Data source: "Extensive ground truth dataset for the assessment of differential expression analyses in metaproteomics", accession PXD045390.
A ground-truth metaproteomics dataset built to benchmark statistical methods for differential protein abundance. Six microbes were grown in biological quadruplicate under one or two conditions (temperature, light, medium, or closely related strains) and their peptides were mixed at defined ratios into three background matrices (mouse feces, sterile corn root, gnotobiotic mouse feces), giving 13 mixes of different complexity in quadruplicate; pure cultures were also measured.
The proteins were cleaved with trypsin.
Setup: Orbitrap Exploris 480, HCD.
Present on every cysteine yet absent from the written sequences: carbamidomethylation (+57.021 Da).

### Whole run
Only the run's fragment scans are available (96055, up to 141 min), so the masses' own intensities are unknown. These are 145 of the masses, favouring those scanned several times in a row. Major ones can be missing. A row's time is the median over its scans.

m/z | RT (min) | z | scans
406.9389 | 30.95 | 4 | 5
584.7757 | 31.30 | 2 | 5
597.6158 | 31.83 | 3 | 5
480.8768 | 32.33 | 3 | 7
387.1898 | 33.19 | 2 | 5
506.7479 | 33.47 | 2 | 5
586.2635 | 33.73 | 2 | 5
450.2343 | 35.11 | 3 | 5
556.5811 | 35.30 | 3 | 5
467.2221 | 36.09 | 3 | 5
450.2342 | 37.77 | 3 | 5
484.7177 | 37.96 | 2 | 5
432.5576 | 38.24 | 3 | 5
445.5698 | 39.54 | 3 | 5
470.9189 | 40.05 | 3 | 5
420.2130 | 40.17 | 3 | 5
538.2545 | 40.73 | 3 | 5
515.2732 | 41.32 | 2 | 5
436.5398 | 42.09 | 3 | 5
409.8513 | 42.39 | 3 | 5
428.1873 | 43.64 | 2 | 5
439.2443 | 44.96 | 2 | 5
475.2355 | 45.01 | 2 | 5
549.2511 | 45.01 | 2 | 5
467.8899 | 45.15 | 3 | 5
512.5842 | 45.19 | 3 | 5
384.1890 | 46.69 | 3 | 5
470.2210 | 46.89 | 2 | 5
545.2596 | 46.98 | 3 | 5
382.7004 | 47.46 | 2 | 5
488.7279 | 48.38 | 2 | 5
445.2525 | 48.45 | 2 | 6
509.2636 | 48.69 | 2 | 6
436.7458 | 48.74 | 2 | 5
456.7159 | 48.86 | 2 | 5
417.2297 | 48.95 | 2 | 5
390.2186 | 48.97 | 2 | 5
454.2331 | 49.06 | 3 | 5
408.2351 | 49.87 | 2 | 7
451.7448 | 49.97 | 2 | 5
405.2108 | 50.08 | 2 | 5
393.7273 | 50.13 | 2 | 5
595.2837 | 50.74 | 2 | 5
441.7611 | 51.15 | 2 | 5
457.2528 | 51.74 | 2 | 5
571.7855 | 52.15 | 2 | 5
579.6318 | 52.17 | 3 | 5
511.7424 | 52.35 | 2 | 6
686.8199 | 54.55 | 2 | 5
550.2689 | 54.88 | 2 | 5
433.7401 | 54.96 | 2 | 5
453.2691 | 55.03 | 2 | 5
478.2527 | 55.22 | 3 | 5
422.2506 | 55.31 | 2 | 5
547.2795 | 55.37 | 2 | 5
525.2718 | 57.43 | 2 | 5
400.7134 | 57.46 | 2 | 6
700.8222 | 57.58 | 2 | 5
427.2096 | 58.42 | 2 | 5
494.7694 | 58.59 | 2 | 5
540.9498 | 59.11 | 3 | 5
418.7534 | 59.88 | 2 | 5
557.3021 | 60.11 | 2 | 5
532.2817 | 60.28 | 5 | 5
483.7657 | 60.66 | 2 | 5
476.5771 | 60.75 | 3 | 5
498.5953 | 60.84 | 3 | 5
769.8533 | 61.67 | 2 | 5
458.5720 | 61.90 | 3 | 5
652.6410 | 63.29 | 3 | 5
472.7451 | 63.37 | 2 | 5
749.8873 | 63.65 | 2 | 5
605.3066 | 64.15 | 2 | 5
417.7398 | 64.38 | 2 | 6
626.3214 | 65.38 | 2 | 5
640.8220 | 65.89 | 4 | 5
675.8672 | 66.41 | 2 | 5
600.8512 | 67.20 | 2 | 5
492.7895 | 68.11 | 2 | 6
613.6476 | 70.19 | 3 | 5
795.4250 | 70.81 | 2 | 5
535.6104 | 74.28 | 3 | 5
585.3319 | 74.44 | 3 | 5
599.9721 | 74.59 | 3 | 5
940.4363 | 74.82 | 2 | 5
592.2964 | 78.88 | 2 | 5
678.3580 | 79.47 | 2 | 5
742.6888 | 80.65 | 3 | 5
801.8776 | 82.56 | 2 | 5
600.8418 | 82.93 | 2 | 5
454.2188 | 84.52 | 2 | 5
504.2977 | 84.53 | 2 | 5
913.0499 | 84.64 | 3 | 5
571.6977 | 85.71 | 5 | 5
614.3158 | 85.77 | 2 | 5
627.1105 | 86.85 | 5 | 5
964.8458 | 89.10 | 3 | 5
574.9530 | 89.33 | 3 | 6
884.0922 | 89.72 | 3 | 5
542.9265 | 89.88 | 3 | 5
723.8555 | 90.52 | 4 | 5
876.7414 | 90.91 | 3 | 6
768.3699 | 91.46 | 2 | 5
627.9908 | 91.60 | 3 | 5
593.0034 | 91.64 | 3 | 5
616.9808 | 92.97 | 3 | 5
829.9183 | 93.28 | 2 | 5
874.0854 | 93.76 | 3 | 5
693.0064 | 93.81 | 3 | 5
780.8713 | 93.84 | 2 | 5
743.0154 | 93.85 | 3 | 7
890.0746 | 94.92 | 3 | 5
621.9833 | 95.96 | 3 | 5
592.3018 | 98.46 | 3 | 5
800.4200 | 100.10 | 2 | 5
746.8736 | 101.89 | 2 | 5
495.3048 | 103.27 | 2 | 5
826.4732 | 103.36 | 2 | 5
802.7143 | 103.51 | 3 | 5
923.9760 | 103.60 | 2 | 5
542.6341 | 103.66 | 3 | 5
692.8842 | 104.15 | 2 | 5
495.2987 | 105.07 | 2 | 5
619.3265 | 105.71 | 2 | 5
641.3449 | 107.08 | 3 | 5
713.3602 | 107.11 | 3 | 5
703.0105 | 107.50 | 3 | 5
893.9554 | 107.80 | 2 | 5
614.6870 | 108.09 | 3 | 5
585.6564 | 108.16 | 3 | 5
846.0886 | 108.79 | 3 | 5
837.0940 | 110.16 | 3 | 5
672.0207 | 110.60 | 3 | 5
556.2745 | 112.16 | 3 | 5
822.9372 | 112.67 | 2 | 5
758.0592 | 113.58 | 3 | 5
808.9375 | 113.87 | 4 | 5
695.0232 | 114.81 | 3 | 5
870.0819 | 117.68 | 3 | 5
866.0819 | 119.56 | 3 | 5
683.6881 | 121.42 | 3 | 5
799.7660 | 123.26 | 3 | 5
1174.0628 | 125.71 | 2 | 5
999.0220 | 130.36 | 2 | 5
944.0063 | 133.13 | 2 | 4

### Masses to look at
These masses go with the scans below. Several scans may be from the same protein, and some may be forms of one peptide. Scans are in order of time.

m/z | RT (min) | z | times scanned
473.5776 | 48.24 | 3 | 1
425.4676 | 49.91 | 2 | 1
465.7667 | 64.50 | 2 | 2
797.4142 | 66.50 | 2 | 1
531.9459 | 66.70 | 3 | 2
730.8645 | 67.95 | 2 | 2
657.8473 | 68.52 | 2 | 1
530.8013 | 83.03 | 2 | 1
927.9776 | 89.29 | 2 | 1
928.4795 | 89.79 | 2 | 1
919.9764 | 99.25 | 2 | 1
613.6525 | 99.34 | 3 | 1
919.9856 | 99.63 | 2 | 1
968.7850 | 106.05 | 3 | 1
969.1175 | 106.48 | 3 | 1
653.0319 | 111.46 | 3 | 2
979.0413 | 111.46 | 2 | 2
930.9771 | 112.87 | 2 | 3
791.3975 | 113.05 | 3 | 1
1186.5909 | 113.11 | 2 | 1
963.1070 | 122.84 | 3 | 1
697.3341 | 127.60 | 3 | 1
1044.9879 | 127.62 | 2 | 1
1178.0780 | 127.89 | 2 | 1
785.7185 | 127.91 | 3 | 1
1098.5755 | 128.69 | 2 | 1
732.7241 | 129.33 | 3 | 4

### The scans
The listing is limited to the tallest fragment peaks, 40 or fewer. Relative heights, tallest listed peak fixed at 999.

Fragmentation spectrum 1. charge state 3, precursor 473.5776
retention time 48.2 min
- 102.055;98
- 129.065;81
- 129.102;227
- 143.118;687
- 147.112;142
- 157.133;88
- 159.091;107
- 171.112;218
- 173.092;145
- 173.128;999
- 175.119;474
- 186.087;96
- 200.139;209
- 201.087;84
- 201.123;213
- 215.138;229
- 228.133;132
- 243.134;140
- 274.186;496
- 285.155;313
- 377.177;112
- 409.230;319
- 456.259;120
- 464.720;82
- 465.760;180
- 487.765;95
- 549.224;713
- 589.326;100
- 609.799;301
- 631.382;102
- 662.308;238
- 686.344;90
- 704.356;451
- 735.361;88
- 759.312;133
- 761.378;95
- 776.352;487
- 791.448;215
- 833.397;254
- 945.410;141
Ions assigned: y1 +R 175.119 | y2 +V 274.186 | y8²⁺ 487.765 | y10²⁺ +DE 609.799 | b2 +SL 201.123 | a2 173.128 | imm(E) 102.055
Leading candidate: SLDESEQKIDVR
Probability correct: 90%
Protein: MIP18 family-like domain-containing protein (sufX, Q1MG58, Rhizobium johnstonii)

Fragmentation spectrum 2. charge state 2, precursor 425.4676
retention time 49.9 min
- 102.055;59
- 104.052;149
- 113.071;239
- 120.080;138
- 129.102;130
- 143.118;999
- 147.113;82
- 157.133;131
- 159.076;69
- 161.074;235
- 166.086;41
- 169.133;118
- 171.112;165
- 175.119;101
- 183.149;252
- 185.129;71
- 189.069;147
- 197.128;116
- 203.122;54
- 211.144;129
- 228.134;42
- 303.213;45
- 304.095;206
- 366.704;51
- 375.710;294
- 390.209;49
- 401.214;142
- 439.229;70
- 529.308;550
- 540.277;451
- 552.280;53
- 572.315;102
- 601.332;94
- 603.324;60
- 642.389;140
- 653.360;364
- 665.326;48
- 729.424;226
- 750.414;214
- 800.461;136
Ions assigned: none
Leading candidate: unidentified
Part of the spectrum fits: AVGMDASLPERK (3+, m/z 425.22): y1 147.113 | b2 171.112 | b3 228.134 | y2 303.213 | y4 529.308 | y5 642.389 | y6 729.424 | y7 800.461

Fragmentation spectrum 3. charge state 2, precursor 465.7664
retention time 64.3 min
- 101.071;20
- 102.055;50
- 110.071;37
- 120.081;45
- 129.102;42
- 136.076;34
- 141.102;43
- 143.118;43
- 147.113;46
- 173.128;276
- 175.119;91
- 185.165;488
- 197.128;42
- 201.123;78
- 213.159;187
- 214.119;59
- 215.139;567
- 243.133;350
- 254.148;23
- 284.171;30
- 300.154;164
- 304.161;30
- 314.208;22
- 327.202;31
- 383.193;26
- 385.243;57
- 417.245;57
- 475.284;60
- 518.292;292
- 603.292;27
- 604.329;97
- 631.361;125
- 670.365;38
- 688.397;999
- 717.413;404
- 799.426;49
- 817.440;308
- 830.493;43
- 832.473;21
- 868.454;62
Ions assigned: y1 +R 175.119 | y2 +E 304.161 | y3 +I 417.245 | y4 +T 518.292 | y6 +GI 688.397 | y7 +E 817.440 | b2 +LE 243.133 | b3 +G 300.154 | y7-H2O 799.426 | a2 215.139 | GITI internal 385.243 | imm(E) 102.055
Leading candidate: LEGITIER
Probability correct: 95%
Protein: Peptidase (RL1061, Q1MKE7, Rhizobium johnstonii)
Further peaks fit a co-eluting peptide: VILEGTGLK (2+, m/z 465.29): y1 147.113 | b2 213.159 | y5 475.284 | y6 604.329 | y7 717.413 | y8 830.493

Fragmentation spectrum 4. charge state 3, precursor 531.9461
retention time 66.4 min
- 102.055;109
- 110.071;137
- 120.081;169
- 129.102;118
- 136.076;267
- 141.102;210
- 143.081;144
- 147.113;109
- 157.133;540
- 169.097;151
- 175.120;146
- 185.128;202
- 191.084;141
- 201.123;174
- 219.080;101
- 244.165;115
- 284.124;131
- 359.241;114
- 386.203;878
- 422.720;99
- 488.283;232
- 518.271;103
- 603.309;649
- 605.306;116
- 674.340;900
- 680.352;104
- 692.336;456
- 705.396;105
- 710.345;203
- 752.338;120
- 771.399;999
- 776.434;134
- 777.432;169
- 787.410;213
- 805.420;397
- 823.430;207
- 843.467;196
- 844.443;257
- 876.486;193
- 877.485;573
Ions assigned: y1 +R 175.120 | y3 +LA 359.241 | y4 +E 488.283 | y5 +D 603.309 | y6 +A 674.340 | y7 +P 771.399 | y7²⁺ 386.203 | b7 710.345 | b8 +I 823.430 | b5-H2O 518.271 | b6-H2O 605.306 | b7-H2O 692.336 | b8-H2O 805.420 | a1 102.055 | PA-CO internal 141.102 | LA-CO internal 157.133 | PA internal 169.097 | LA internal 185.128 | SI internal 201.123 | PAD internal 284.124 | imm(H) 110.071
Leading candidate: EGIVHSSIPADELAR
Probability correct: 99%
Protein: MIP18 family-like domain-containing protein (sufX, Q1MG58, Rhizobium johnstonii)

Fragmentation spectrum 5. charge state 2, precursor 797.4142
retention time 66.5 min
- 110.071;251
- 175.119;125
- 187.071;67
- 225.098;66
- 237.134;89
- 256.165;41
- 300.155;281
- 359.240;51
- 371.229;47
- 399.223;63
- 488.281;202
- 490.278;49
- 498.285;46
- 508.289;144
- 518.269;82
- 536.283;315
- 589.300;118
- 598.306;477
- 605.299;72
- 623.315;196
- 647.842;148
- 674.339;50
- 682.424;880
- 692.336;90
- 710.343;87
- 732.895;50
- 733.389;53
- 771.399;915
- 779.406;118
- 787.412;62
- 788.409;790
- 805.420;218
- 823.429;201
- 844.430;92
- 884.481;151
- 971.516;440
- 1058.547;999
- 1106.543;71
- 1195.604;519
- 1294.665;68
Same neutral mass as scan 4, in a different charge state and at about the same time. Recurring here: that scan's b7, b8, y1, y3, y4, y6 and y7.
Ions assigned: y1 +R 175.119 | y3 +LA 359.240 | y4 +E 488.281 | y6 +AD 674.339 | y7 +P 771.399 | y8 +I 884.481 | y9 +S 971.516 | y10 +S 1058.547 | y11 +H 1195.604 | y11²⁺ 598.306 | y12 +V 1294.665 | y12²⁺ 647.842 | y14²⁺ +GI 732.895 | b2 +EG 187.071 | b3 +I 300.155 | b4 +V 399.223 | b5 +H 536.283 | b6 +S 623.315 | b7 +S 710.343 | b8 +I 823.429 | b11 +PAD 1106.543 | y11-H2O²⁺ 589.300 | b5-H2O 518.269 | b6-H2O 605.299 | b7-H2O 692.336 | b8-H2O 805.420 | a4 371.229 | a5 508.289 | p-H2O²⁺ 788.409 | HS internal 225.098 | VH internal 237.134 | imm(H) 110.071
Leading candidate: EGIVHSSIPADELAR
Probability correct: 99%
Protein: MIP18 family-like domain-containing protein (sufX, Q1MG58, Rhizobium johnstonii)

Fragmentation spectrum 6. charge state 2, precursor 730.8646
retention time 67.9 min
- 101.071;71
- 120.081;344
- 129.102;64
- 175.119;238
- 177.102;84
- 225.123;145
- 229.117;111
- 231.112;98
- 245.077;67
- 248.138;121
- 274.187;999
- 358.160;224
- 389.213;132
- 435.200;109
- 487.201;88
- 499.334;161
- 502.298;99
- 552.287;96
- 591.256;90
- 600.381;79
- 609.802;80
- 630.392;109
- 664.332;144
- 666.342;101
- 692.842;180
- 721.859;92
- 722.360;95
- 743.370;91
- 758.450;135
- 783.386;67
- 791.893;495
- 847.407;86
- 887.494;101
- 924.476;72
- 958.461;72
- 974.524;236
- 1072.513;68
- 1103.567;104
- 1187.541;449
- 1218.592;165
Compared with scan 1, this peptide measures about 42.00 Da heavier. Shared peaks include that scan's y1, y2 and y10²⁺.
Ions assigned: y1 +R 175.119 | y2 +V 274.187 | y3 +D 389.213 | y4 +I 502.298 | y5 +K 630.392 | y6 +Q 758.450 | y7 +E 887.494 | y8 +S 974.524 | y9 +E 1103.567 | y9²⁺ 552.287 | y10 +D 1218.592 | y10²⁺ 609.802 | y11²⁺ +L 666.342 | b3 +(ac)-SLD 358.160 | b4 +E 487.201 | b9 1072.513 | b10 +D 1187.541 | b2-H2O 225.123 | p-H2O²⁺ 721.859 | LD internal 229.117 | DE internal 245.077 | imm(Q) 101.071 | p-H2O²⁺ M+1 722.360
Leading candidate: (ac)-SLDESEQKIDVR
Probability correct: 99%
Protein: MIP18 family-like domain-containing protein (sufX, Q1MG58, Rhizobium johnstonii)

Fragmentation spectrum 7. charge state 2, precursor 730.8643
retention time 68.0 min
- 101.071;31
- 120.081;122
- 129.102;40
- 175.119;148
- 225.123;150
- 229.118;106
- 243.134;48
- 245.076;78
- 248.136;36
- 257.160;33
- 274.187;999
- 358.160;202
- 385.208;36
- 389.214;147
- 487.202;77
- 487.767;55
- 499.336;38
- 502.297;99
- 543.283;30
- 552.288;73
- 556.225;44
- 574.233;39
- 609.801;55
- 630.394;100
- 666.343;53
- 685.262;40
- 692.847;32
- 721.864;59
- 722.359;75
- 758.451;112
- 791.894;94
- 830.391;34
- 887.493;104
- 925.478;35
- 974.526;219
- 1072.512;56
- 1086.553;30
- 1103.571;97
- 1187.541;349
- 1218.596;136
The same precursor as scan 6 and at about the same time. Recurring here: that scan's y6, y7, y8, y9, y9²⁺, y10, y10²⁺ and y11²⁺.
Ions assigned: y1 +R 175.119 | y2 +V 274.187 | y3 +D 389.214 | y4 +I 502.297 | y5 +K 630.394 | y6 +Q 758.451 | y7 +E 887.493 | y8 +S 974.526 | y8²⁺ 487.767 | y9 +E 1103.571 | y9²⁺ 552.288 | y10 +D 1218.596 | y10²⁺ 609.801 | y11²⁺ +L 666.343 | b2 +(ac)-SL 243.134 | b3 +D 358.160 | b4 +E 487.202 | b5 +S 574.233 | b9 1072.512 | b10 +D 1187.541 | y2-NH3 257.160 | y9-H2O²⁺ 543.283 | b2-H2O 225.123 | b5-H2O 556.225 | b6-H2O 685.262 | p-H2O²⁺ 721.864 | LD internal 229.118 | DE internal 245.076 | imm(Q) 101.071 | p-H2O²⁺ M+1 722.359
Leading candidate: (ac)-SLDESEQKIDVR
Probability correct: 99%
Protein: MIP18 family-like domain-containing protein (sufX, Q1MG58, Rhizobium johnstonii)

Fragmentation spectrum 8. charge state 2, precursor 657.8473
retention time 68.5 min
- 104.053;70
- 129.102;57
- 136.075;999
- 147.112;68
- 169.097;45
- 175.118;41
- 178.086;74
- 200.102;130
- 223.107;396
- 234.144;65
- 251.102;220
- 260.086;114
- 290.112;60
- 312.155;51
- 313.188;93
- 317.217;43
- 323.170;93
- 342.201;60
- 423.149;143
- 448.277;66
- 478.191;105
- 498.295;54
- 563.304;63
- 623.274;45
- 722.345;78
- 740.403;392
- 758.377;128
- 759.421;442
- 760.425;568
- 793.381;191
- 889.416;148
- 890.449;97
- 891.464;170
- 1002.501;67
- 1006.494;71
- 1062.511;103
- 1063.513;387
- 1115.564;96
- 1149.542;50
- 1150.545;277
Ions assigned: y1 +R 175.118 | y8 758.377 | y9 +M 889.416 | y10 +L 1002.501 | b2 +AQ 200.102 | b3 +L 313.188 | imm(M) 104.053
Leading candidate: AQLLMGAESPAAR
Probability correct: 90%
Protein: Peptidase (RL1061, Q1MKE7, Rhizobium johnstonii)
Further peaks fit a co-eluting peptide: YSGDMPVDTLSK (2+, m/z 656.81): y1 147.112 | y2 234.144 | b2 251.102 | b4 423.149 | y4 448.277 | y5 563.304 | y7 759.421 | y10 1062.511 | y11 1149.542

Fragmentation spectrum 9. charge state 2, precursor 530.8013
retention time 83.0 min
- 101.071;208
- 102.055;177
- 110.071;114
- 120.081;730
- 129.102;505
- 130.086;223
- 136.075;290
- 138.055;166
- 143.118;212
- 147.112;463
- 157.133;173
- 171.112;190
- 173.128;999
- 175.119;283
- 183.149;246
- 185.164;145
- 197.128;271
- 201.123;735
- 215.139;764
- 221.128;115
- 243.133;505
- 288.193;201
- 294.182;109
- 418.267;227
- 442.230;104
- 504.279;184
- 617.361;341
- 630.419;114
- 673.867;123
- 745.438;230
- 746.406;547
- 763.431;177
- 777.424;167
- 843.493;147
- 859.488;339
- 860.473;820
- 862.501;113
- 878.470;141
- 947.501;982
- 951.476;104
Ions assigned: y1 +K 147.112 | y4 +SAL 418.267 | y6 +VI 630.419 | y7 +D 745.438 | y8 +D 860.473 | y9 +S 947.501 | b2 +LS 201.123 | y1-H2O 129.102 | y1-NH3 130.086 | a2 173.128
Leading candidate: LSDDVISALK
Probability correct: 85%
Protein: MIP18 family-like domain-containing protein (sufX, Q1MG58, Rhizobium johnstonii)

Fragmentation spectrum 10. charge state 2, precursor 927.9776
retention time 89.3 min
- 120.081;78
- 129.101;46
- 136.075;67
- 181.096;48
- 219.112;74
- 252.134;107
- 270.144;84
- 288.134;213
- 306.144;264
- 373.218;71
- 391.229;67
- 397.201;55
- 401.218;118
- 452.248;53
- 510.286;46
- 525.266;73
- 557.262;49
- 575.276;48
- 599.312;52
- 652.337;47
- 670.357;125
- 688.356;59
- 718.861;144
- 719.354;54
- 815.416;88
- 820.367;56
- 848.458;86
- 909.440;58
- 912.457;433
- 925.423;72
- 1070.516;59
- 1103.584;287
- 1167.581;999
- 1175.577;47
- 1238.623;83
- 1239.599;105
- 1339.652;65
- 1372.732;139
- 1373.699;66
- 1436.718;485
Ions assigned: y7 815.416 | y8 +P 912.457 | y10 +SA 1070.516 | y11 +P 1167.581 | y12 +A 1238.623 | y13 +T 1339.652 | y14 +P 1436.718 | y14²⁺ 718.861 | b2 +FA 219.112 | b3 +S 306.144 | b7 688.356 | y8-CH4SO 848.458 | y11-CH4SO 1103.584 | b3-H2O 288.134 | b4-H2O 401.218 | b6-H2O 599.312 | b7-H2O 670.357 | PTA-H2O internal 252.134 | PTA internal 270.144 | PTAPSA internal 525.266 | imm(F) 120.081
Leading candidate: FASLPTAPSAPPVM(ox)EPAR
Probability correct: 99%
Protein: Peptidase (RL1061, Q1MKE7, Rhizobium johnstonii)

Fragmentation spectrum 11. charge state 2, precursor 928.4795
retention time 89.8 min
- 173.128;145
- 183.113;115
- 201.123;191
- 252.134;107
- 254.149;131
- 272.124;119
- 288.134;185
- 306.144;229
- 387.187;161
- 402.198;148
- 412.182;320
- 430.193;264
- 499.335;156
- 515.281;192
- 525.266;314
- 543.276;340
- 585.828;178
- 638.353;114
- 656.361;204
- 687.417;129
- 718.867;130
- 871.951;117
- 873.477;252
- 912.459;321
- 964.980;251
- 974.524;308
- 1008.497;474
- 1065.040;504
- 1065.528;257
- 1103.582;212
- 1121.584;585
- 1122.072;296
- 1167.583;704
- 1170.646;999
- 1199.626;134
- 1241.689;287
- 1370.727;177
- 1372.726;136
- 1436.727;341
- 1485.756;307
Ions assigned: y8 912.459 | y11 +PSA 1167.583 | y14 +PTA 1436.727 | y14²⁺ 718.867 | b3 +FAS 306.144 | y11-CH4SO 1103.582 | y14-CH4SO 1372.726 | b3-H2O 288.134
Leading candidate: FASLPTAPSAPPVM(ox)EPAR picked at isotope +1
Probability correct: 60%
Protein: Peptidase (RL1061, Q1MKE7, Rhizobium johnstonii), if the peptide is right

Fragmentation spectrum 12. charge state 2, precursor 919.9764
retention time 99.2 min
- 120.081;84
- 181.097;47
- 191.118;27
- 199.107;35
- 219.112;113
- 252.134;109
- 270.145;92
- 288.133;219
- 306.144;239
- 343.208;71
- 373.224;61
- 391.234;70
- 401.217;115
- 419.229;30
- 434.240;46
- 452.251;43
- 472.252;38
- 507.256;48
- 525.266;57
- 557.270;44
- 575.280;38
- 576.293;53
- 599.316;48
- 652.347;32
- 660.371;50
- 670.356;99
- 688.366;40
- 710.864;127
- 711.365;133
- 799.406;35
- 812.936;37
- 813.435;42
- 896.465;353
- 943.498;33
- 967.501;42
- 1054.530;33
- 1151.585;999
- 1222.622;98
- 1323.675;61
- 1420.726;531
Compared with scan 10, the neutral mass is about 16.00 Da lighter. Shared peaks include scan 10's b2, b3 and b7. Moved by the same mass: that scan's y7 to 799.406, y8 to 896.465, y10 to 1054.530, y11 to 1151.585, y12 to 1222.622.
Ions assigned: y3 +PAR 343.208 | y4 +E 472.252 | y7 +PVM 799.406 | y8 +P 896.465 | y9 +A 967.501 | y10 +S 1054.530 | y11 +P 1151.585 | y11²⁺ 576.293 | y12 +A 1222.622 | y13 +T 1323.675 | y14 +P 1420.726 | y14²⁺ 710.864 | b2 +FA 219.112 | b3 +S 306.144 | b4 +L 419.229 | b7 +PTA 688.366 | b3-H2O 288.133 | b4-H2O 401.217 | b6-H2O 599.316 | b7-H2O 670.356 | a2 191.118 | a4 391.234 | a7 660.371 | PT-H2O internal 181.097 | PT internal 199.107 | PTA-H2O internal 252.134 | PTA internal 270.145 | PTAPSA internal 525.266 | imm(F) 120.081 | y14²⁺ M+1 711.365
Leading candidate: FASLPTAPSAPPVMEPAR
Probability correct: 99%
Protein: Peptidase (RL1061, Q1MKE7, Rhizobium johnstonii)

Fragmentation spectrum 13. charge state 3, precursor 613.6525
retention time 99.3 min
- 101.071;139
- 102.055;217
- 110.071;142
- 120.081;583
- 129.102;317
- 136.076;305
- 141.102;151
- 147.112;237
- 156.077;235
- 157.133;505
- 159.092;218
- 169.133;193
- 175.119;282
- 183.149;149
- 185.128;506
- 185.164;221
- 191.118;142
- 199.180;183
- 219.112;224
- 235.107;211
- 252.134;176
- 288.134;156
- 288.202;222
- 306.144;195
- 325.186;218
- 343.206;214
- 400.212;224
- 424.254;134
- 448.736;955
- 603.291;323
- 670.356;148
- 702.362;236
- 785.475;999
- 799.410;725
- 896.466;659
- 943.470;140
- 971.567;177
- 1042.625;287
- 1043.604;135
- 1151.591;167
Same neutral mass as scan 12, at another charge and at about the same time. The peaks in common include scan 12's b2, b3, y3, y7, y8 and y11.
Ions assigned: y1 +R 175.119 | y3 +PA 343.206 | y5 +ME 603.291 | y6 +V 702.362 | y7 +P 799.410 | y7²⁺ 400.212 | y8 +P 896.466 | y8²⁺ 448.736 | y11 +PSA 1151.591 | b2 +FA 219.112 | b3 +S 306.144 | b3-H2O 288.134 | b7-H2O 670.356 | a2 191.118 | imm(E) 102.055 | imm(F) 120.081
Leading candidate: FASLPTAPSAPPVMEPAR
Probability correct: 99%
Protein: Peptidase (RL1061, Q1MKE7, Rhizobium johnstonii)

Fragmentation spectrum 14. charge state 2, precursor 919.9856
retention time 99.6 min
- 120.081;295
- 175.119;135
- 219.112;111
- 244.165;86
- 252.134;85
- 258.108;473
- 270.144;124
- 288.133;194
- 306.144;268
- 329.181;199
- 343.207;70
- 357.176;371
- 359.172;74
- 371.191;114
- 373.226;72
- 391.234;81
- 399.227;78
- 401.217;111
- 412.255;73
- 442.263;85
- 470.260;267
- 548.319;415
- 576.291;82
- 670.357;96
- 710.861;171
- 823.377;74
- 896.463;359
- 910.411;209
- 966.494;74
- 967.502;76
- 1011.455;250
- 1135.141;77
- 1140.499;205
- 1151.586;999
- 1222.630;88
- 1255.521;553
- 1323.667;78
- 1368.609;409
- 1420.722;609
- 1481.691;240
Same precursor as scan 12 and at about the same time. The peaks in common include that scan's y8, y9, y11, y11²⁺, y12, y13, y14 and y14²⁺.
Ions assigned: y1 +R 175.119 | y3 +PA 343.207 | y8 896.463 | y9 +A 967.502 | y11 +PS 1151.586 | y11²⁺ 576.291 | y12 +A 1222.630 | y13 +T 1323.667 | y14 +P 1420.722 | y14²⁺ 710.861 | b2 +FA 219.112 | b3 +S 306.144 | b3-H2O 288.133 | b4-H2O 401.217 | b7-H2O 670.357 | PTA-H2O internal 252.134 | PTA internal 270.144 | imm(F) 120.081
Leading candidate: FASLPTAPSAPPVMEPAR
Probability correct: 90%
Protein: Peptidase (RL1061, Q1MKE7, Rhizobium johnstonii)
Further peaks fit a co-eluting peptide: ADAVLLDETSCDPLYR (2+, m/z 919.43): b3 258.108 | b4 357.176 | b5 470.260 | y4 548.319 | y6 823.377 | y7 910.411 | y8 1011.455 | y9 1140.499 | y10 1255.521 | y11 1368.609 | y12 1481.691

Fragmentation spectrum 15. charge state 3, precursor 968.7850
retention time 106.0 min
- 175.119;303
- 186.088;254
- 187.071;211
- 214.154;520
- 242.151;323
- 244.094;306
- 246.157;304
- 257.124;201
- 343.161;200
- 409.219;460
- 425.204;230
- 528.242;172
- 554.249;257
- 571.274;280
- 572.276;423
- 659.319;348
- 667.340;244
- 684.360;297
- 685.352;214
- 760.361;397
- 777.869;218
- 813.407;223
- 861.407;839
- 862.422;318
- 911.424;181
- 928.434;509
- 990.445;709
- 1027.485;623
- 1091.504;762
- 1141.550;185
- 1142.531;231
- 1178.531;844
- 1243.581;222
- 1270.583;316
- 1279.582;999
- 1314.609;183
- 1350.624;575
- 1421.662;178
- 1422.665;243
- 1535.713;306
Ions assigned: y1 +R 175.119 | y2 +A 246.157 | y3 +Y 409.219 | y4 +Y 572.276 | y5 +S 659.319 | y6 +T 760.361 | y7 +T 861.407 | y8 +E 990.445 | y9 +T 1091.504 | y10 +S 1178.531 | y11 +T 1279.582 | y12 +A 1350.624 | y13 +A 1421.662 | y14 +N 1535.713 | b2 +QI 242.151 | b5 +AEE 571.274 | b6 +I 684.360 | b7 +E 813.407 | b8 +D 928.434 | b9 +V 1027.485 | b11 +GG 1141.550 | b12 +E 1270.583 | b4-NH3 425.204 | b5-NH3 554.249 | b6-NH3 667.340 | a2 214.154 | NA internal 186.088 | GE internal 187.071 | GGE internal 244.094 | NAA internal 257.124 | EVN internal 343.161 | y13 M+1 1422.665
Leading candidate: QIAEEIEDVGGEVNAATSTETTSYYAR
Probability correct: 99%
Protein: Peptidase (RL1061, Q1MKE7, Rhizobium johnstonii)

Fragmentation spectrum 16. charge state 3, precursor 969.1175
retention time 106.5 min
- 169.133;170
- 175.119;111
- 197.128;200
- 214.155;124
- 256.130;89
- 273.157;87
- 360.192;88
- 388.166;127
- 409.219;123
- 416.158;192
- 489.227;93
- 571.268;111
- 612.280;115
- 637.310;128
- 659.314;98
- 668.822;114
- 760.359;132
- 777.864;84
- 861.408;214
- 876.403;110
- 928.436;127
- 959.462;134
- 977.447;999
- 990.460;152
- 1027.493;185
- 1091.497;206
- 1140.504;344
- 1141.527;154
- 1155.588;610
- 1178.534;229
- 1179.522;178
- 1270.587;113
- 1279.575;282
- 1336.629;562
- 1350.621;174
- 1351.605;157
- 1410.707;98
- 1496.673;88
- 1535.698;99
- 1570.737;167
Ions assigned: y1 +R 175.119 | y3 +YA 409.219 | y5 +SY 659.314 | y6 +T 760.359 | y7 +T 861.408 | y8 +E 990.460 | y9 +T 1091.497 | y10 +S 1178.534 | y11 +T 1279.575 | y12 +A 1350.621 | y14 +NA 1535.698 | b5 571.268 | b8 +IED 928.436 | b9 +V 1027.493 | b11 +GG 1141.527 | b12 +E 1270.587 | a2 214.155
Leading candidate: QIAEEIEDVGGEVNAATSTETTSYYAR picked at isotope +1
Probability correct: 99%
Protein: Peptidase (RL1061, Q1MKE7, Rhizobium johnstonii)

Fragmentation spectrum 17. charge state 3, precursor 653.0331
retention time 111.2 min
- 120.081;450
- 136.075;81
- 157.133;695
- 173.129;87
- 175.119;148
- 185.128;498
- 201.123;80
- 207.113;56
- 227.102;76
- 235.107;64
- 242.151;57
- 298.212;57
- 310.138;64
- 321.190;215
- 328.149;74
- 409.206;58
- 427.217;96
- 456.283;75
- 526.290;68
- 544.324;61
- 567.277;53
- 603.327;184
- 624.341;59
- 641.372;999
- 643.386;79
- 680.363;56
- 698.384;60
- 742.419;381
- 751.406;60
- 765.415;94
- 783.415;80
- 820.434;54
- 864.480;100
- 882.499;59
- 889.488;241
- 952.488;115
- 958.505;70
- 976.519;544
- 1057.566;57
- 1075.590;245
Ions assigned: y1 +R 175.119 | y4 +QQI 544.324 | y5 +P 641.372 | y5²⁺ 321.190 | y6 +T 742.419 | y7 +F 889.488 | y8 +S 976.519 | y9 +V 1075.590 | y13²⁺ 751.406 | b2 +AI 185.128 | b3 +L 298.212 | b5 +GT 456.283 | b9 882.499 | y5-NH3 624.341 | y8-H2O 958.505 | b8-H2O 765.415 | b9-H2O 864.480 | a2 157.133 | TV-CO internal 173.129 | TV internal 201.123 | SF-CO internal 207.113 | PE internal 227.102 | SF internal 235.107 | QI internal 242.151 | TPE-H2O internal 310.138 | TPE internal 328.149 | PETV internal 427.217 | PETVV internal 526.290 | imm(F) 120.081
Leading candidate: AILGTPETVVSFTPQQIR
Probability correct: 99%
Protein: Peptidase (RL1061, Q1MKE7, Rhizobium johnstonii)

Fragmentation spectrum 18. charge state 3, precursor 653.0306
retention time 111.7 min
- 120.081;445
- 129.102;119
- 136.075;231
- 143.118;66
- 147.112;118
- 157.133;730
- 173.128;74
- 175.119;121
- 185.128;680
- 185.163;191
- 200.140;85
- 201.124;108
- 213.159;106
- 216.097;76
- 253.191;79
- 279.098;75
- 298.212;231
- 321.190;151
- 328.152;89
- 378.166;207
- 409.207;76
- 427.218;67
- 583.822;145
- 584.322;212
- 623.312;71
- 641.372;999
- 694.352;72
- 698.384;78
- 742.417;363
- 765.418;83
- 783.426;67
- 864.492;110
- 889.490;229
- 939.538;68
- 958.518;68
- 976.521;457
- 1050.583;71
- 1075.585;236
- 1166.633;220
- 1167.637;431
The same precursor as scan 17 and at about the same time. Recurring here: scan 17's b3, y1, y5, y5²⁺, y6, y7, y8 and y9.
Ions assigned: y1 +R 175.119 | y5 641.372 | y5²⁺ 321.190 | y6 +T 742.417 | y7 +F 889.490 | y8 +S 976.521 | y9 +V 1075.585 | b2 +AI 185.128 | b3 +L 298.212 | b8 783.426 | y8-H2O 958.518 | b8-H2O 765.418 | b11-H2O 1050.583 | a2 157.133 | TV-CO internal 173.128 | TV internal 201.124 | TPE internal 328.152 | PETV internal 427.218 | imm(F) 120.081
Leading candidate: AILGTPETVVSFTPQQIR
Probability correct: 99%
Protein: Peptidase (RL1061, Q1MKE7, Rhizobium johnstonii)

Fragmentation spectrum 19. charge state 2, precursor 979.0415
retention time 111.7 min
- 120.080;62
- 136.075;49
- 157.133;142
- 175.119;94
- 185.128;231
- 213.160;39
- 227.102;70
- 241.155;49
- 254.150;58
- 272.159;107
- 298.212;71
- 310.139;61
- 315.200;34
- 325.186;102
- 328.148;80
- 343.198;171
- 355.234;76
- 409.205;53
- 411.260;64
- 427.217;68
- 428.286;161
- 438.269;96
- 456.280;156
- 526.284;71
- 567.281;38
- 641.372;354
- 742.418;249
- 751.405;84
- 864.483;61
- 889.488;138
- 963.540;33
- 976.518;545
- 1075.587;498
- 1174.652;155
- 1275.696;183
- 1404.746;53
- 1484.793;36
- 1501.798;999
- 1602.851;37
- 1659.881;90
The same neutral mass as scan 18, at another charge and at about the same time. Shared peaks include that scan's b2, b3, y1, y5, y6, y7, y8 and y9.
Ions assigned: y1 +R 175.119 | y5 641.372 | y6 +T 742.418 | y7 +F 889.488 | y8 +S 976.518 | y9 +V 1075.587 | y10 +V 1174.652 | y11 +T 1275.696 | y12 +E 1404.746 | y13 +P 1501.798 | y13²⁺ 751.405 | y14 +T 1602.851 | y15 +G 1659.881 | b2 +AI 185.128 | b3 +L 298.212 | b4 +G 355.234 | b5 +T 456.280 | b5-H2O 438.269 | b9-H2O 864.483 | b10-H2O 963.540 | a2 157.133 | a5 428.286 | PE internal 227.102 | LGT-H2O internal 254.150 | LGT internal 272.159 | TPE-H2O internal 310.139 | TPE internal 328.148 | PETV internal 427.217 | PETVV internal 526.284 | imm(F) 120.080
Leading candidate: AILGTPETVVSFTPQQIR
Probability correct: 99%
Protein: Peptidase (RL1061, Q1MKE7, Rhizobium johnstonii)

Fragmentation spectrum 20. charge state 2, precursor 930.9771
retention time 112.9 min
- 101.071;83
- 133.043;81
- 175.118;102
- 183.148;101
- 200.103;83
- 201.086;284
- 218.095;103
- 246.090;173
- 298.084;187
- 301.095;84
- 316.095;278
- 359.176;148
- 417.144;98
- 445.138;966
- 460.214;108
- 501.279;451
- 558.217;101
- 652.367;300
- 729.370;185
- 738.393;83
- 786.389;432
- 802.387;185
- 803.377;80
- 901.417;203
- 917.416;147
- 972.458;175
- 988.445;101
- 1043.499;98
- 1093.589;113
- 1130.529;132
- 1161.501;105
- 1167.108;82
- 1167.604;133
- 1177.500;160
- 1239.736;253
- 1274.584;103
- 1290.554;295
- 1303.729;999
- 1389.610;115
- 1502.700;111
Ions assigned: none
Leading candidate: no confident match
Part of the spectrum fits: NMITGAAQM(ox)DGAILVCSAADGPMPQTR (3+, m/z 931.43): y1 175.118 | b2 246.090 | b3 359.176 | y4 501.279 | y6 729.370 | y7 786.389 | y8 901.417 | y9 972.458 | y10 1043.499 | y11 1130.529 | b12 1177.500 | y12 1290.554 | y14 1502.700

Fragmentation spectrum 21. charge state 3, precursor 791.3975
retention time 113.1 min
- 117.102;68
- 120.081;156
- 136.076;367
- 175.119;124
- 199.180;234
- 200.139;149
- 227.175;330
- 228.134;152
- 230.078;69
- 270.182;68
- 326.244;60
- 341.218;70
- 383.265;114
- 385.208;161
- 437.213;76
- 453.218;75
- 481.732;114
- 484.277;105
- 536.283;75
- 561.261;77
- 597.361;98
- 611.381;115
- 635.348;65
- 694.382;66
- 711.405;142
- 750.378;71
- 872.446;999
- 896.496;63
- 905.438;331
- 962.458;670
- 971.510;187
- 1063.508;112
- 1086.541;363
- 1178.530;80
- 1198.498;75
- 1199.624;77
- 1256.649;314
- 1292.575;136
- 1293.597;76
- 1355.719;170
Ions assigned: y1 +R 175.119 | y3 +FD 437.213 | y4 +V 536.283 | y5 +V 635.348 | y6 +D 750.378 | y8 +PD 962.458 | y8²⁺ 481.732 | y9 +T 1063.508 | y10 +D 1178.530 | y11 +N 1292.575 | b2 +QV 228.134 | b3 +I 341.218 | b6 +LQE 711.405 | b6-NH3 694.382 | a2 200.139 | ILQE internal 484.277 | imm(F) 120.081
Leading candidate: QVILQEINAANDTPDDVVFDR
Probability correct: 99%
Protein: Peptidase (RL1061, Q1MKE7, Rhizobium johnstonii)
Further peaks fit a co-eluting peptide: LIVGLDVPTIGEAER (2+, m/z 791.45): b2 227.175 | b3 326.244 | b4 383.265 | y5 561.261 | y8 872.446 | y9 971.510 | y10 1086.541 | y11 1199.624 | y12 1256.649 | y13 1355.719

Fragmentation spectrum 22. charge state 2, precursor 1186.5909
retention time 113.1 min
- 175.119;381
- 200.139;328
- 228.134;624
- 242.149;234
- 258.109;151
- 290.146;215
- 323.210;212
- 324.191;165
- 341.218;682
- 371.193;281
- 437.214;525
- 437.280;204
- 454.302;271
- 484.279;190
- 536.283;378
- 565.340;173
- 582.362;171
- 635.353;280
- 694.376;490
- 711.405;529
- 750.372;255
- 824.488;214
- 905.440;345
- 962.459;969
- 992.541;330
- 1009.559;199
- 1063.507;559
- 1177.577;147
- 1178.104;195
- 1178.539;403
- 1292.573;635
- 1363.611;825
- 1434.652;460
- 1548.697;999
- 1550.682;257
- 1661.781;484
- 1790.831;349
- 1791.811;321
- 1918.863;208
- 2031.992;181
Same neutral mass as scan 21, at another charge and at about the same time. Shared peaks include scan 21's y3, y4, y5, y6, y8, y9, y10 and y11.
Ions assigned: y1 +R 175.119 | y2 +D 290.146 | y3 +F 437.214 | y4 +V 536.283 | y5 +V 635.353 | y6 +D 750.372 | y8 +PD 962.459 | y9 +T 1063.507 | y10 +D 1178.539 | y11 +N 1292.573 | y12 +A 1363.611 | y13 +A 1434.652 | y14 +N 1548.697 | y15 +I 1661.781 | y16 +E 1790.831 | y17 +Q 1918.863 | b2 +QV 228.134 | b3 +I 341.218 | b4 +L 454.302 | b5 +Q 582.362 | b6 +E 711.405 | b7 +I 824.488 | b9 +NA 1009.559 | b3-H2O 323.210 | b3-NH3 324.191 | b4-NH3 437.280 | b5-NH3 565.340 | b6-NH3 694.376 | b9-NH3 992.541 | a2 200.139 | p-H2O²⁺ 1177.577 | LQ internal 242.149 | QE internal 258.109 | LQE internal 371.193 | ILQE internal 484.279
Leading candidate: QVILQEINAANDTPDDVVFDR
Probability correct: 99%
Protein: Peptidase (RL1061, Q1MKE7, Rhizobium johnstonii)

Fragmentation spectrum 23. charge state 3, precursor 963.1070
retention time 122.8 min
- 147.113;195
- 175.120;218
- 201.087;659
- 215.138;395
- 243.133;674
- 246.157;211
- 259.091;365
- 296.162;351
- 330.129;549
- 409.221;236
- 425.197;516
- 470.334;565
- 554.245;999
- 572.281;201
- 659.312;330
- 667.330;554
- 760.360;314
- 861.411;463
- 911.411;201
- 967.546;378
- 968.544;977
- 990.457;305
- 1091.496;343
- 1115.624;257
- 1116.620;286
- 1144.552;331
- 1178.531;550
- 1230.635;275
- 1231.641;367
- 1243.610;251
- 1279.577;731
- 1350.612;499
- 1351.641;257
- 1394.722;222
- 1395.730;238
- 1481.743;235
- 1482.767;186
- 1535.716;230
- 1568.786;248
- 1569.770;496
Against scan 15, this peptide measures about 17.03 Da lighter. Recurring here: that scan's y6, y7, y8, y9, y10, y11, y12 and y14. Shifted by that mass: scan 15's b5 to 554.245, b6 to 667.330, b8 to 911.411.
Ions assigned: y1 +R 175.120 | y2 +A 246.157 | y3 +Y 409.221 | y4 +Y 572.281 | y5 +S 659.312 | y6 +T 760.360 | y7 +T 861.411 | y8 +E 990.457 | y9 +T 1091.496 | y10 +S 1178.531 | y11 +T 1279.577 | y12 +A 1350.612 | y14 +NA 1535.716 | b3 +(pyro)-QIA 296.162 | b4 +E 425.197 | b5 +E 554.245 | b6 +I 667.330 | b8 +ED 911.411 | AE internal 201.087 | EI-CO internal 215.138 | EI internal 243.133 | EE internal 259.091 | AEE internal 330.129
Leading candidate: (pyro)-QIAEEIEDVGGEVNAATSTETTSYYAR
Probability correct: 99%
Protein: Peptidase (RL1061, Q1MKE7, Rhizobium johnstonii)

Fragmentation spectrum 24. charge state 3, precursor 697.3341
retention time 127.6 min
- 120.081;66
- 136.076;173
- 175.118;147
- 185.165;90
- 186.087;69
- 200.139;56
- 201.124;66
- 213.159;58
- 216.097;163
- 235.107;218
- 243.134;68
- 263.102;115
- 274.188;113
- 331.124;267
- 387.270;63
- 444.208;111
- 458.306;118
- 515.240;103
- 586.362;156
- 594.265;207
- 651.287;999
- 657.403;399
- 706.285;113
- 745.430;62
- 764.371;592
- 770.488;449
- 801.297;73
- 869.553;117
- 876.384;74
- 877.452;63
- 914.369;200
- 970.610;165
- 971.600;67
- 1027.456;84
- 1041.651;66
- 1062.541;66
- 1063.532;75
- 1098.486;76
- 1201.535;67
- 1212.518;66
Ions assigned: y1 +R 175.118 | y6 594.265 | y7 +G 651.287 | y8 +L 764.371 | y9 +I 877.452 | y11 +AN 1062.541 | b2 +DF 263.102 | b7 914.369 | b8 +L 1027.456 | b9 +A 1098.486 | a2 235.107 | AN internal 186.087 | SQ internal 216.097 | imm(F) 120.081 | imm(Y) 136.076
Leading candidate: DFYCSQILANILGGGMSSR picked at isotope +1
Probability correct: 99%
Protein: Peptidase (RL1061, Q1MKE7, Rhizobium johnstonii)

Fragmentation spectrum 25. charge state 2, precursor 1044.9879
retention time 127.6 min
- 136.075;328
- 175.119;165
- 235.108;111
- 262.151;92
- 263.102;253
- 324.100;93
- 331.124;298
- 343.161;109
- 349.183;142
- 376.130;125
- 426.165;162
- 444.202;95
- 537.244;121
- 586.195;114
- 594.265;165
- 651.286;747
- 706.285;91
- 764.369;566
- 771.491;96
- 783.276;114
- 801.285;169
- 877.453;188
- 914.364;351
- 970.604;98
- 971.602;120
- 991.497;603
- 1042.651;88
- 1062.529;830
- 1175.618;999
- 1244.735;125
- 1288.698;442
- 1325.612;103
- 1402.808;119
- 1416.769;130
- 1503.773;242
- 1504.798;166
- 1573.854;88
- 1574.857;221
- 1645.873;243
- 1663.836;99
Ions assigned: y1 +R 175.119 | y2 +S 262.151 | y3 +S 349.183 | y5 +GM 537.244 | y6 +G 594.265 | y7 +G 651.286 | y8 +L 764.369 | y9 +I 877.453 | y10 +N 991.497 | y11 +A 1062.529 | y12 +L 1175.618 | y13 +I 1288.698 | y14 +Q 1416.769 | b2 +DF 263.102 | b3 +Y 426.165 | b4 +C 586.195 | b6 +SQ 801.285 | b7 +I 914.364 | b11 1325.612 | b6-H2O 783.276 | a2 235.108 | YC internal 324.100 | CSQ internal 376.130 | imm(Y) 136.075
Leading candidate: DFYCSQILANILGGGMSSR
Probability correct: 90%
Protein: Peptidase (RL1061, Q1MKE7, Rhizobium johnstonii)

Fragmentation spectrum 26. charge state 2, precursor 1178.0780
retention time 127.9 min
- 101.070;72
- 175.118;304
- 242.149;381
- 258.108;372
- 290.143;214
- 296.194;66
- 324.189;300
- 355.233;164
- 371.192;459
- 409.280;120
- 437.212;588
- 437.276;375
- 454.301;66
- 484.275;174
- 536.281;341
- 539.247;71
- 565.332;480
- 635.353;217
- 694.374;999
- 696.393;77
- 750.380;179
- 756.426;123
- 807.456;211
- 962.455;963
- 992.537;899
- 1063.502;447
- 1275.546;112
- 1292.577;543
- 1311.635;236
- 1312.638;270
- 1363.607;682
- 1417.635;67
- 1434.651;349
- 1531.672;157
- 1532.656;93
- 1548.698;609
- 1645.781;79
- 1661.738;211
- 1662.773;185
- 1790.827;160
Against scan 22, the neutral mass is about 17.03 Da lighter. Shared peaks include scan 22's y6, y8, y9, y11, y12, y13, y14 and y16. Shifted by that mass: scan 22's b3 to 324.189, b4 to 437.276, b5 to 565.332, b6 to 694.374, b7 to 807.456.
Ions assigned: y1 +R 175.118 | y2 +D 290.143 | y3 +F 437.212 | y4 +V 536.281 | y5 +V 635.353 | y6 +D 750.380 | y8 +PD 962.455 | y9 +T 1063.502 | y11 +ND 1292.577 | y12 +A 1363.607 | y13 +A 1434.651 | y14 +N 1548.698 | y16 +EI 1790.827 | b3 +(pyro)-QVI 324.189 | b4 +L 437.276 | b5 +Q 565.332 | b6 +E 694.374 | b7 +I 807.456 | b9 +NA 992.537 | y11-NH3 1275.546 | y13-NH3 1417.635 | y14-NH3 1531.672 | a3 296.194 | a4 409.280 | LQ internal 242.149 | QE internal 258.108 | ILQ internal 355.233 | LQE internal 371.192 | VILQ internal 454.301 | ILQE internal 484.275 | imm(Q) 101.070
Leading candidate: (pyro)-QVILQEINAANDTPDDVVFDR
Probability correct: 99%
Protein: Peptidase (RL1061, Q1MKE7, Rhizobium johnstonii)

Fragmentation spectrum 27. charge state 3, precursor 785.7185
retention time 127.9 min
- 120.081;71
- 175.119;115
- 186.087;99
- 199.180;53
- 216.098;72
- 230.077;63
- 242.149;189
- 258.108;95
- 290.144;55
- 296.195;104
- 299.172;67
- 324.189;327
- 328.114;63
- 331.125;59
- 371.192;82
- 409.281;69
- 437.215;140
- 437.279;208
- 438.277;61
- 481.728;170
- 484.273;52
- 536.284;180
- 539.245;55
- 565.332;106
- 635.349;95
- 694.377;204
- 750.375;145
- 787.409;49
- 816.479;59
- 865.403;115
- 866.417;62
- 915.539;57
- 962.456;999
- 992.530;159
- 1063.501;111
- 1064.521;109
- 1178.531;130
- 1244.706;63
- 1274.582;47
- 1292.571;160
The same neutral mass as scan 26, in a different charge state and at about the same time. The peaks in common include scan 26's y2, y3, y4, y5, y6, y8, y9 and y11.
Ions assigned: y1 +R 175.119 | y2 +D 290.144 | y3 +F 437.215 | y4 +V 536.284 | y5 +V 635.349 | y6 +D 750.375 | y7 +D 865.403 | y8 +P 962.456 | y8²⁺ 481.728 | y9 +T 1063.501 | y10 +D 1178.531 | y11 +N 1292.571 | b3 +(pyro)-QVI 324.189 | b4 +L 437.279 | b5 +Q 565.332 | b6 +E 694.377 | b9 +INA 992.530 | y19-NH3²⁺ 1064.521 | a3 296.195 | a4 409.281 | NA internal 186.087 | ND internal 230.077 | LQ internal 242.149 | QE internal 258.108 | INA internal 299.172 | PDD internal 328.114 | NDT internal 331.125 | LQE internal 371.192 | ILQE internal 484.273 | imm(F) 120.081
Leading candidate: (pyro)-QVILQEINAANDTPDDVVFDR
Probability correct: 99%
Protein: Peptidase (RL1061, Q1MKE7, Rhizobium johnstonii)

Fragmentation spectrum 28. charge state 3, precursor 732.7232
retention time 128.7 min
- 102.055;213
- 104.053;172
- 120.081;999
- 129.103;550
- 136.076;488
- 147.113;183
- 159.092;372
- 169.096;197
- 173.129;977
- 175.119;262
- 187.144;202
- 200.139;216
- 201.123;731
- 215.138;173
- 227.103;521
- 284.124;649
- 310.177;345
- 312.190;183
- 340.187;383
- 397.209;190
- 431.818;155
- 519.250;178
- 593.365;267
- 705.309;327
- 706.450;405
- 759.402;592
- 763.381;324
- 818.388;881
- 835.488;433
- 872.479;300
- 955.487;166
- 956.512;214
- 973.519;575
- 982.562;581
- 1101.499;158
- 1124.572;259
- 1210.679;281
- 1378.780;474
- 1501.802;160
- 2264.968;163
Ions assigned: y1 +K 147.113 | y2 +Y 310.177 | y5 +GLI 593.365 | y6 +L 706.450 | y7 +E 835.488 | y8 +F 982.562 | y10 +DI 1210.679 | y12 +PA 1378.780 | b2 +TV 201.123 | b6 705.309 | b7 +I 818.388 | b10 +PAD 1101.499 | y1-H2O 129.103 | a2 173.129 | PA internal 169.096 | PE internal 227.103 | PAD internal 284.124 | PEI internal 340.187 | IPAD internal 397.209 | imm(E) 102.055 | imm(F) 120.081 | imm(Y) 136.076
Leading candidate: TVYDPEIPADIFELGLIYK
Probability correct: 99%
Protein: MIP18 family-like domain-containing protein (sufX, Q1MG58, Rhizobium johnstonii)

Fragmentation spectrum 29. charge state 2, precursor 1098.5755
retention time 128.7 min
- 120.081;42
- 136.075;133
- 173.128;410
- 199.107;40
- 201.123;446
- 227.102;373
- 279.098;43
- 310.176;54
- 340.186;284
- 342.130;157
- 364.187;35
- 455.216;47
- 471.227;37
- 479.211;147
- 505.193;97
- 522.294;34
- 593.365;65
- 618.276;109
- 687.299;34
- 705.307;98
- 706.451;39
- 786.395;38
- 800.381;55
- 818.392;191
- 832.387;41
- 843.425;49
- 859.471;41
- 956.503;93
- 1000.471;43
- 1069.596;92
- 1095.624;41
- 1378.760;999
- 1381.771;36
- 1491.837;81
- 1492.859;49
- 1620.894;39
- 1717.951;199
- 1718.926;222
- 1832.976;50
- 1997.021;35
Same neutral mass as scan 28, at another charge and at about the same time. The peaks in common include scan 28's b2, b6, b7, y2, y5, y6 and y12.
Ions assigned: y2 +YK 310.176 | y5 +GLI 593.365 | y6 +L 706.451 | y12 1378.760 | y13 +I 1491.837 | y14 +E 1620.894 | y15 +P 1717.951 | y15²⁺ 859.471 | y16 +D 1832.976 | b2 +TV 201.123 | b3 +Y 364.187 | b4 +D 479.211 | b6 +PE 705.307 | b7 +I 818.392 | b6-H2O 687.299 | b7-H2O 800.381 | a2 173.128 | PE-CO internal 199.107 | PE internal 227.102 | YD internal 279.098 | PEI internal 340.186 | DPE internal 342.130 | DPEI internal 455.216 | YDPE internal 505.193 | imm(F) 120.081 | imm(Y) 136.075
Leading candidate: TVYDPEIPADIFELGLIYK
Probability correct: 99%
Protein: MIP18 family-like domain-containing protein (sufX, Q1MG58, Rhizobium johnstonii)

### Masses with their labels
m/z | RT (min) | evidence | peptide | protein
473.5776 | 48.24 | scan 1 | SLDESEQKIDVR | sufX
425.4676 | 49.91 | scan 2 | unassigned | -
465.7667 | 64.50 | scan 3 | LEGITIER | Peptidase (Q1MKE7)
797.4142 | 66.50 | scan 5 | EGIVHSSIPADELAR | sufX
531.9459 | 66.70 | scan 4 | EGIVHSSIPADELAR | sufX
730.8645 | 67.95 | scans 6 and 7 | (ac)-SLDESEQKIDVR | sufX
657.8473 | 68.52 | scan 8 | AQLLMGAESPAAR | Peptidase (Q1MKE7)
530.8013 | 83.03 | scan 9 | LSDDVISALK | sufX
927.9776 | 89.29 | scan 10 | FASLPTAPSAPPVM(ox)EPAR | Peptidase (Q1MKE7)
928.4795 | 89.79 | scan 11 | FASLPTAPSAPPVM(ox)EPAR picked at isotope +1 (uncertain) | Peptidase (Q1MKE7), if the peptide is right
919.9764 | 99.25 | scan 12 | FASLPTAPSAPPVMEPAR | Peptidase (Q1MKE7)
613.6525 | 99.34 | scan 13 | FASLPTAPSAPPVMEPAR | Peptidase (Q1MKE7)
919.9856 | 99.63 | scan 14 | FASLPTAPSAPPVMEPAR | Peptidase (Q1MKE7)
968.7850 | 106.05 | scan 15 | QIAEEIEDVGGEVNAATSTETTSYYAR | Peptidase (Q1MKE7)
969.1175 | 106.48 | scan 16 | QIAEEIEDVGGEVNAATSTETTSYYAR picked at isotope +1 | Peptidase (Q1MKE7)
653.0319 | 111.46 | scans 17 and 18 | AILGTPETVVSFTPQQIR | Peptidase (Q1MKE7)
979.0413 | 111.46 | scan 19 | AILGTPETVVSFTPQQIR | Peptidase (Q1MKE7)
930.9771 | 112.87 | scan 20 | unassigned | -
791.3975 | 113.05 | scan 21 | QVILQEINAANDTPDDVVFDR | Peptidase (Q1MKE7)
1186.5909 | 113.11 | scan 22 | QVILQEINAANDTPDDVVFDR | Peptidase (Q1MKE7)
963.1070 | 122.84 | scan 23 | (pyro)-QIAEEIEDVGGEVNAATSTETTSYYAR | Peptidase (Q1MKE7)
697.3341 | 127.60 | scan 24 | DFYCSQILANILGGGMSSR picked at isotope +1 | Peptidase (Q1MKE7)
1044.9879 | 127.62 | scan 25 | DFYCSQILANILGGGMSSR | Peptidase (Q1MKE7)
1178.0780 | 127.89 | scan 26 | (pyro)-QVILQEINAANDTPDDVVFDR | Peptidase (Q1MKE7)
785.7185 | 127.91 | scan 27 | (pyro)-QVILQEINAANDTPDDVVFDR | Peptidase (Q1MKE7)
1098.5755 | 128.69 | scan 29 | TVYDPEIPADIFELGLIYK | sufX
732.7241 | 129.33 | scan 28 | TVYDPEIPADIFELGLIYK | sufX

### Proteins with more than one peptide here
- Scans 1, 4, 5, 6, 7, 9, 28 and 29: 4 peptides of MIP18 family-like domain-containing protein (sufX, Q1MG58, Rhizobium johnstonii). These scans cover residues 2-57 of its 126 residues.
- Scans 3, 8, 10, 12, 13, 14, 15, 16, 17, 18, 19, 21, 22, 23, 24, 25, 26 and 27: 7 peptides of Peptidase (RL1061, Q1MKE7, Rhizobium johnstonii). These scans cover residues 64-90, 122-142, 156-173, 206-223, 253-271, 342-354 and 378-385 of its 432 residues. Scan 11 may belong here too.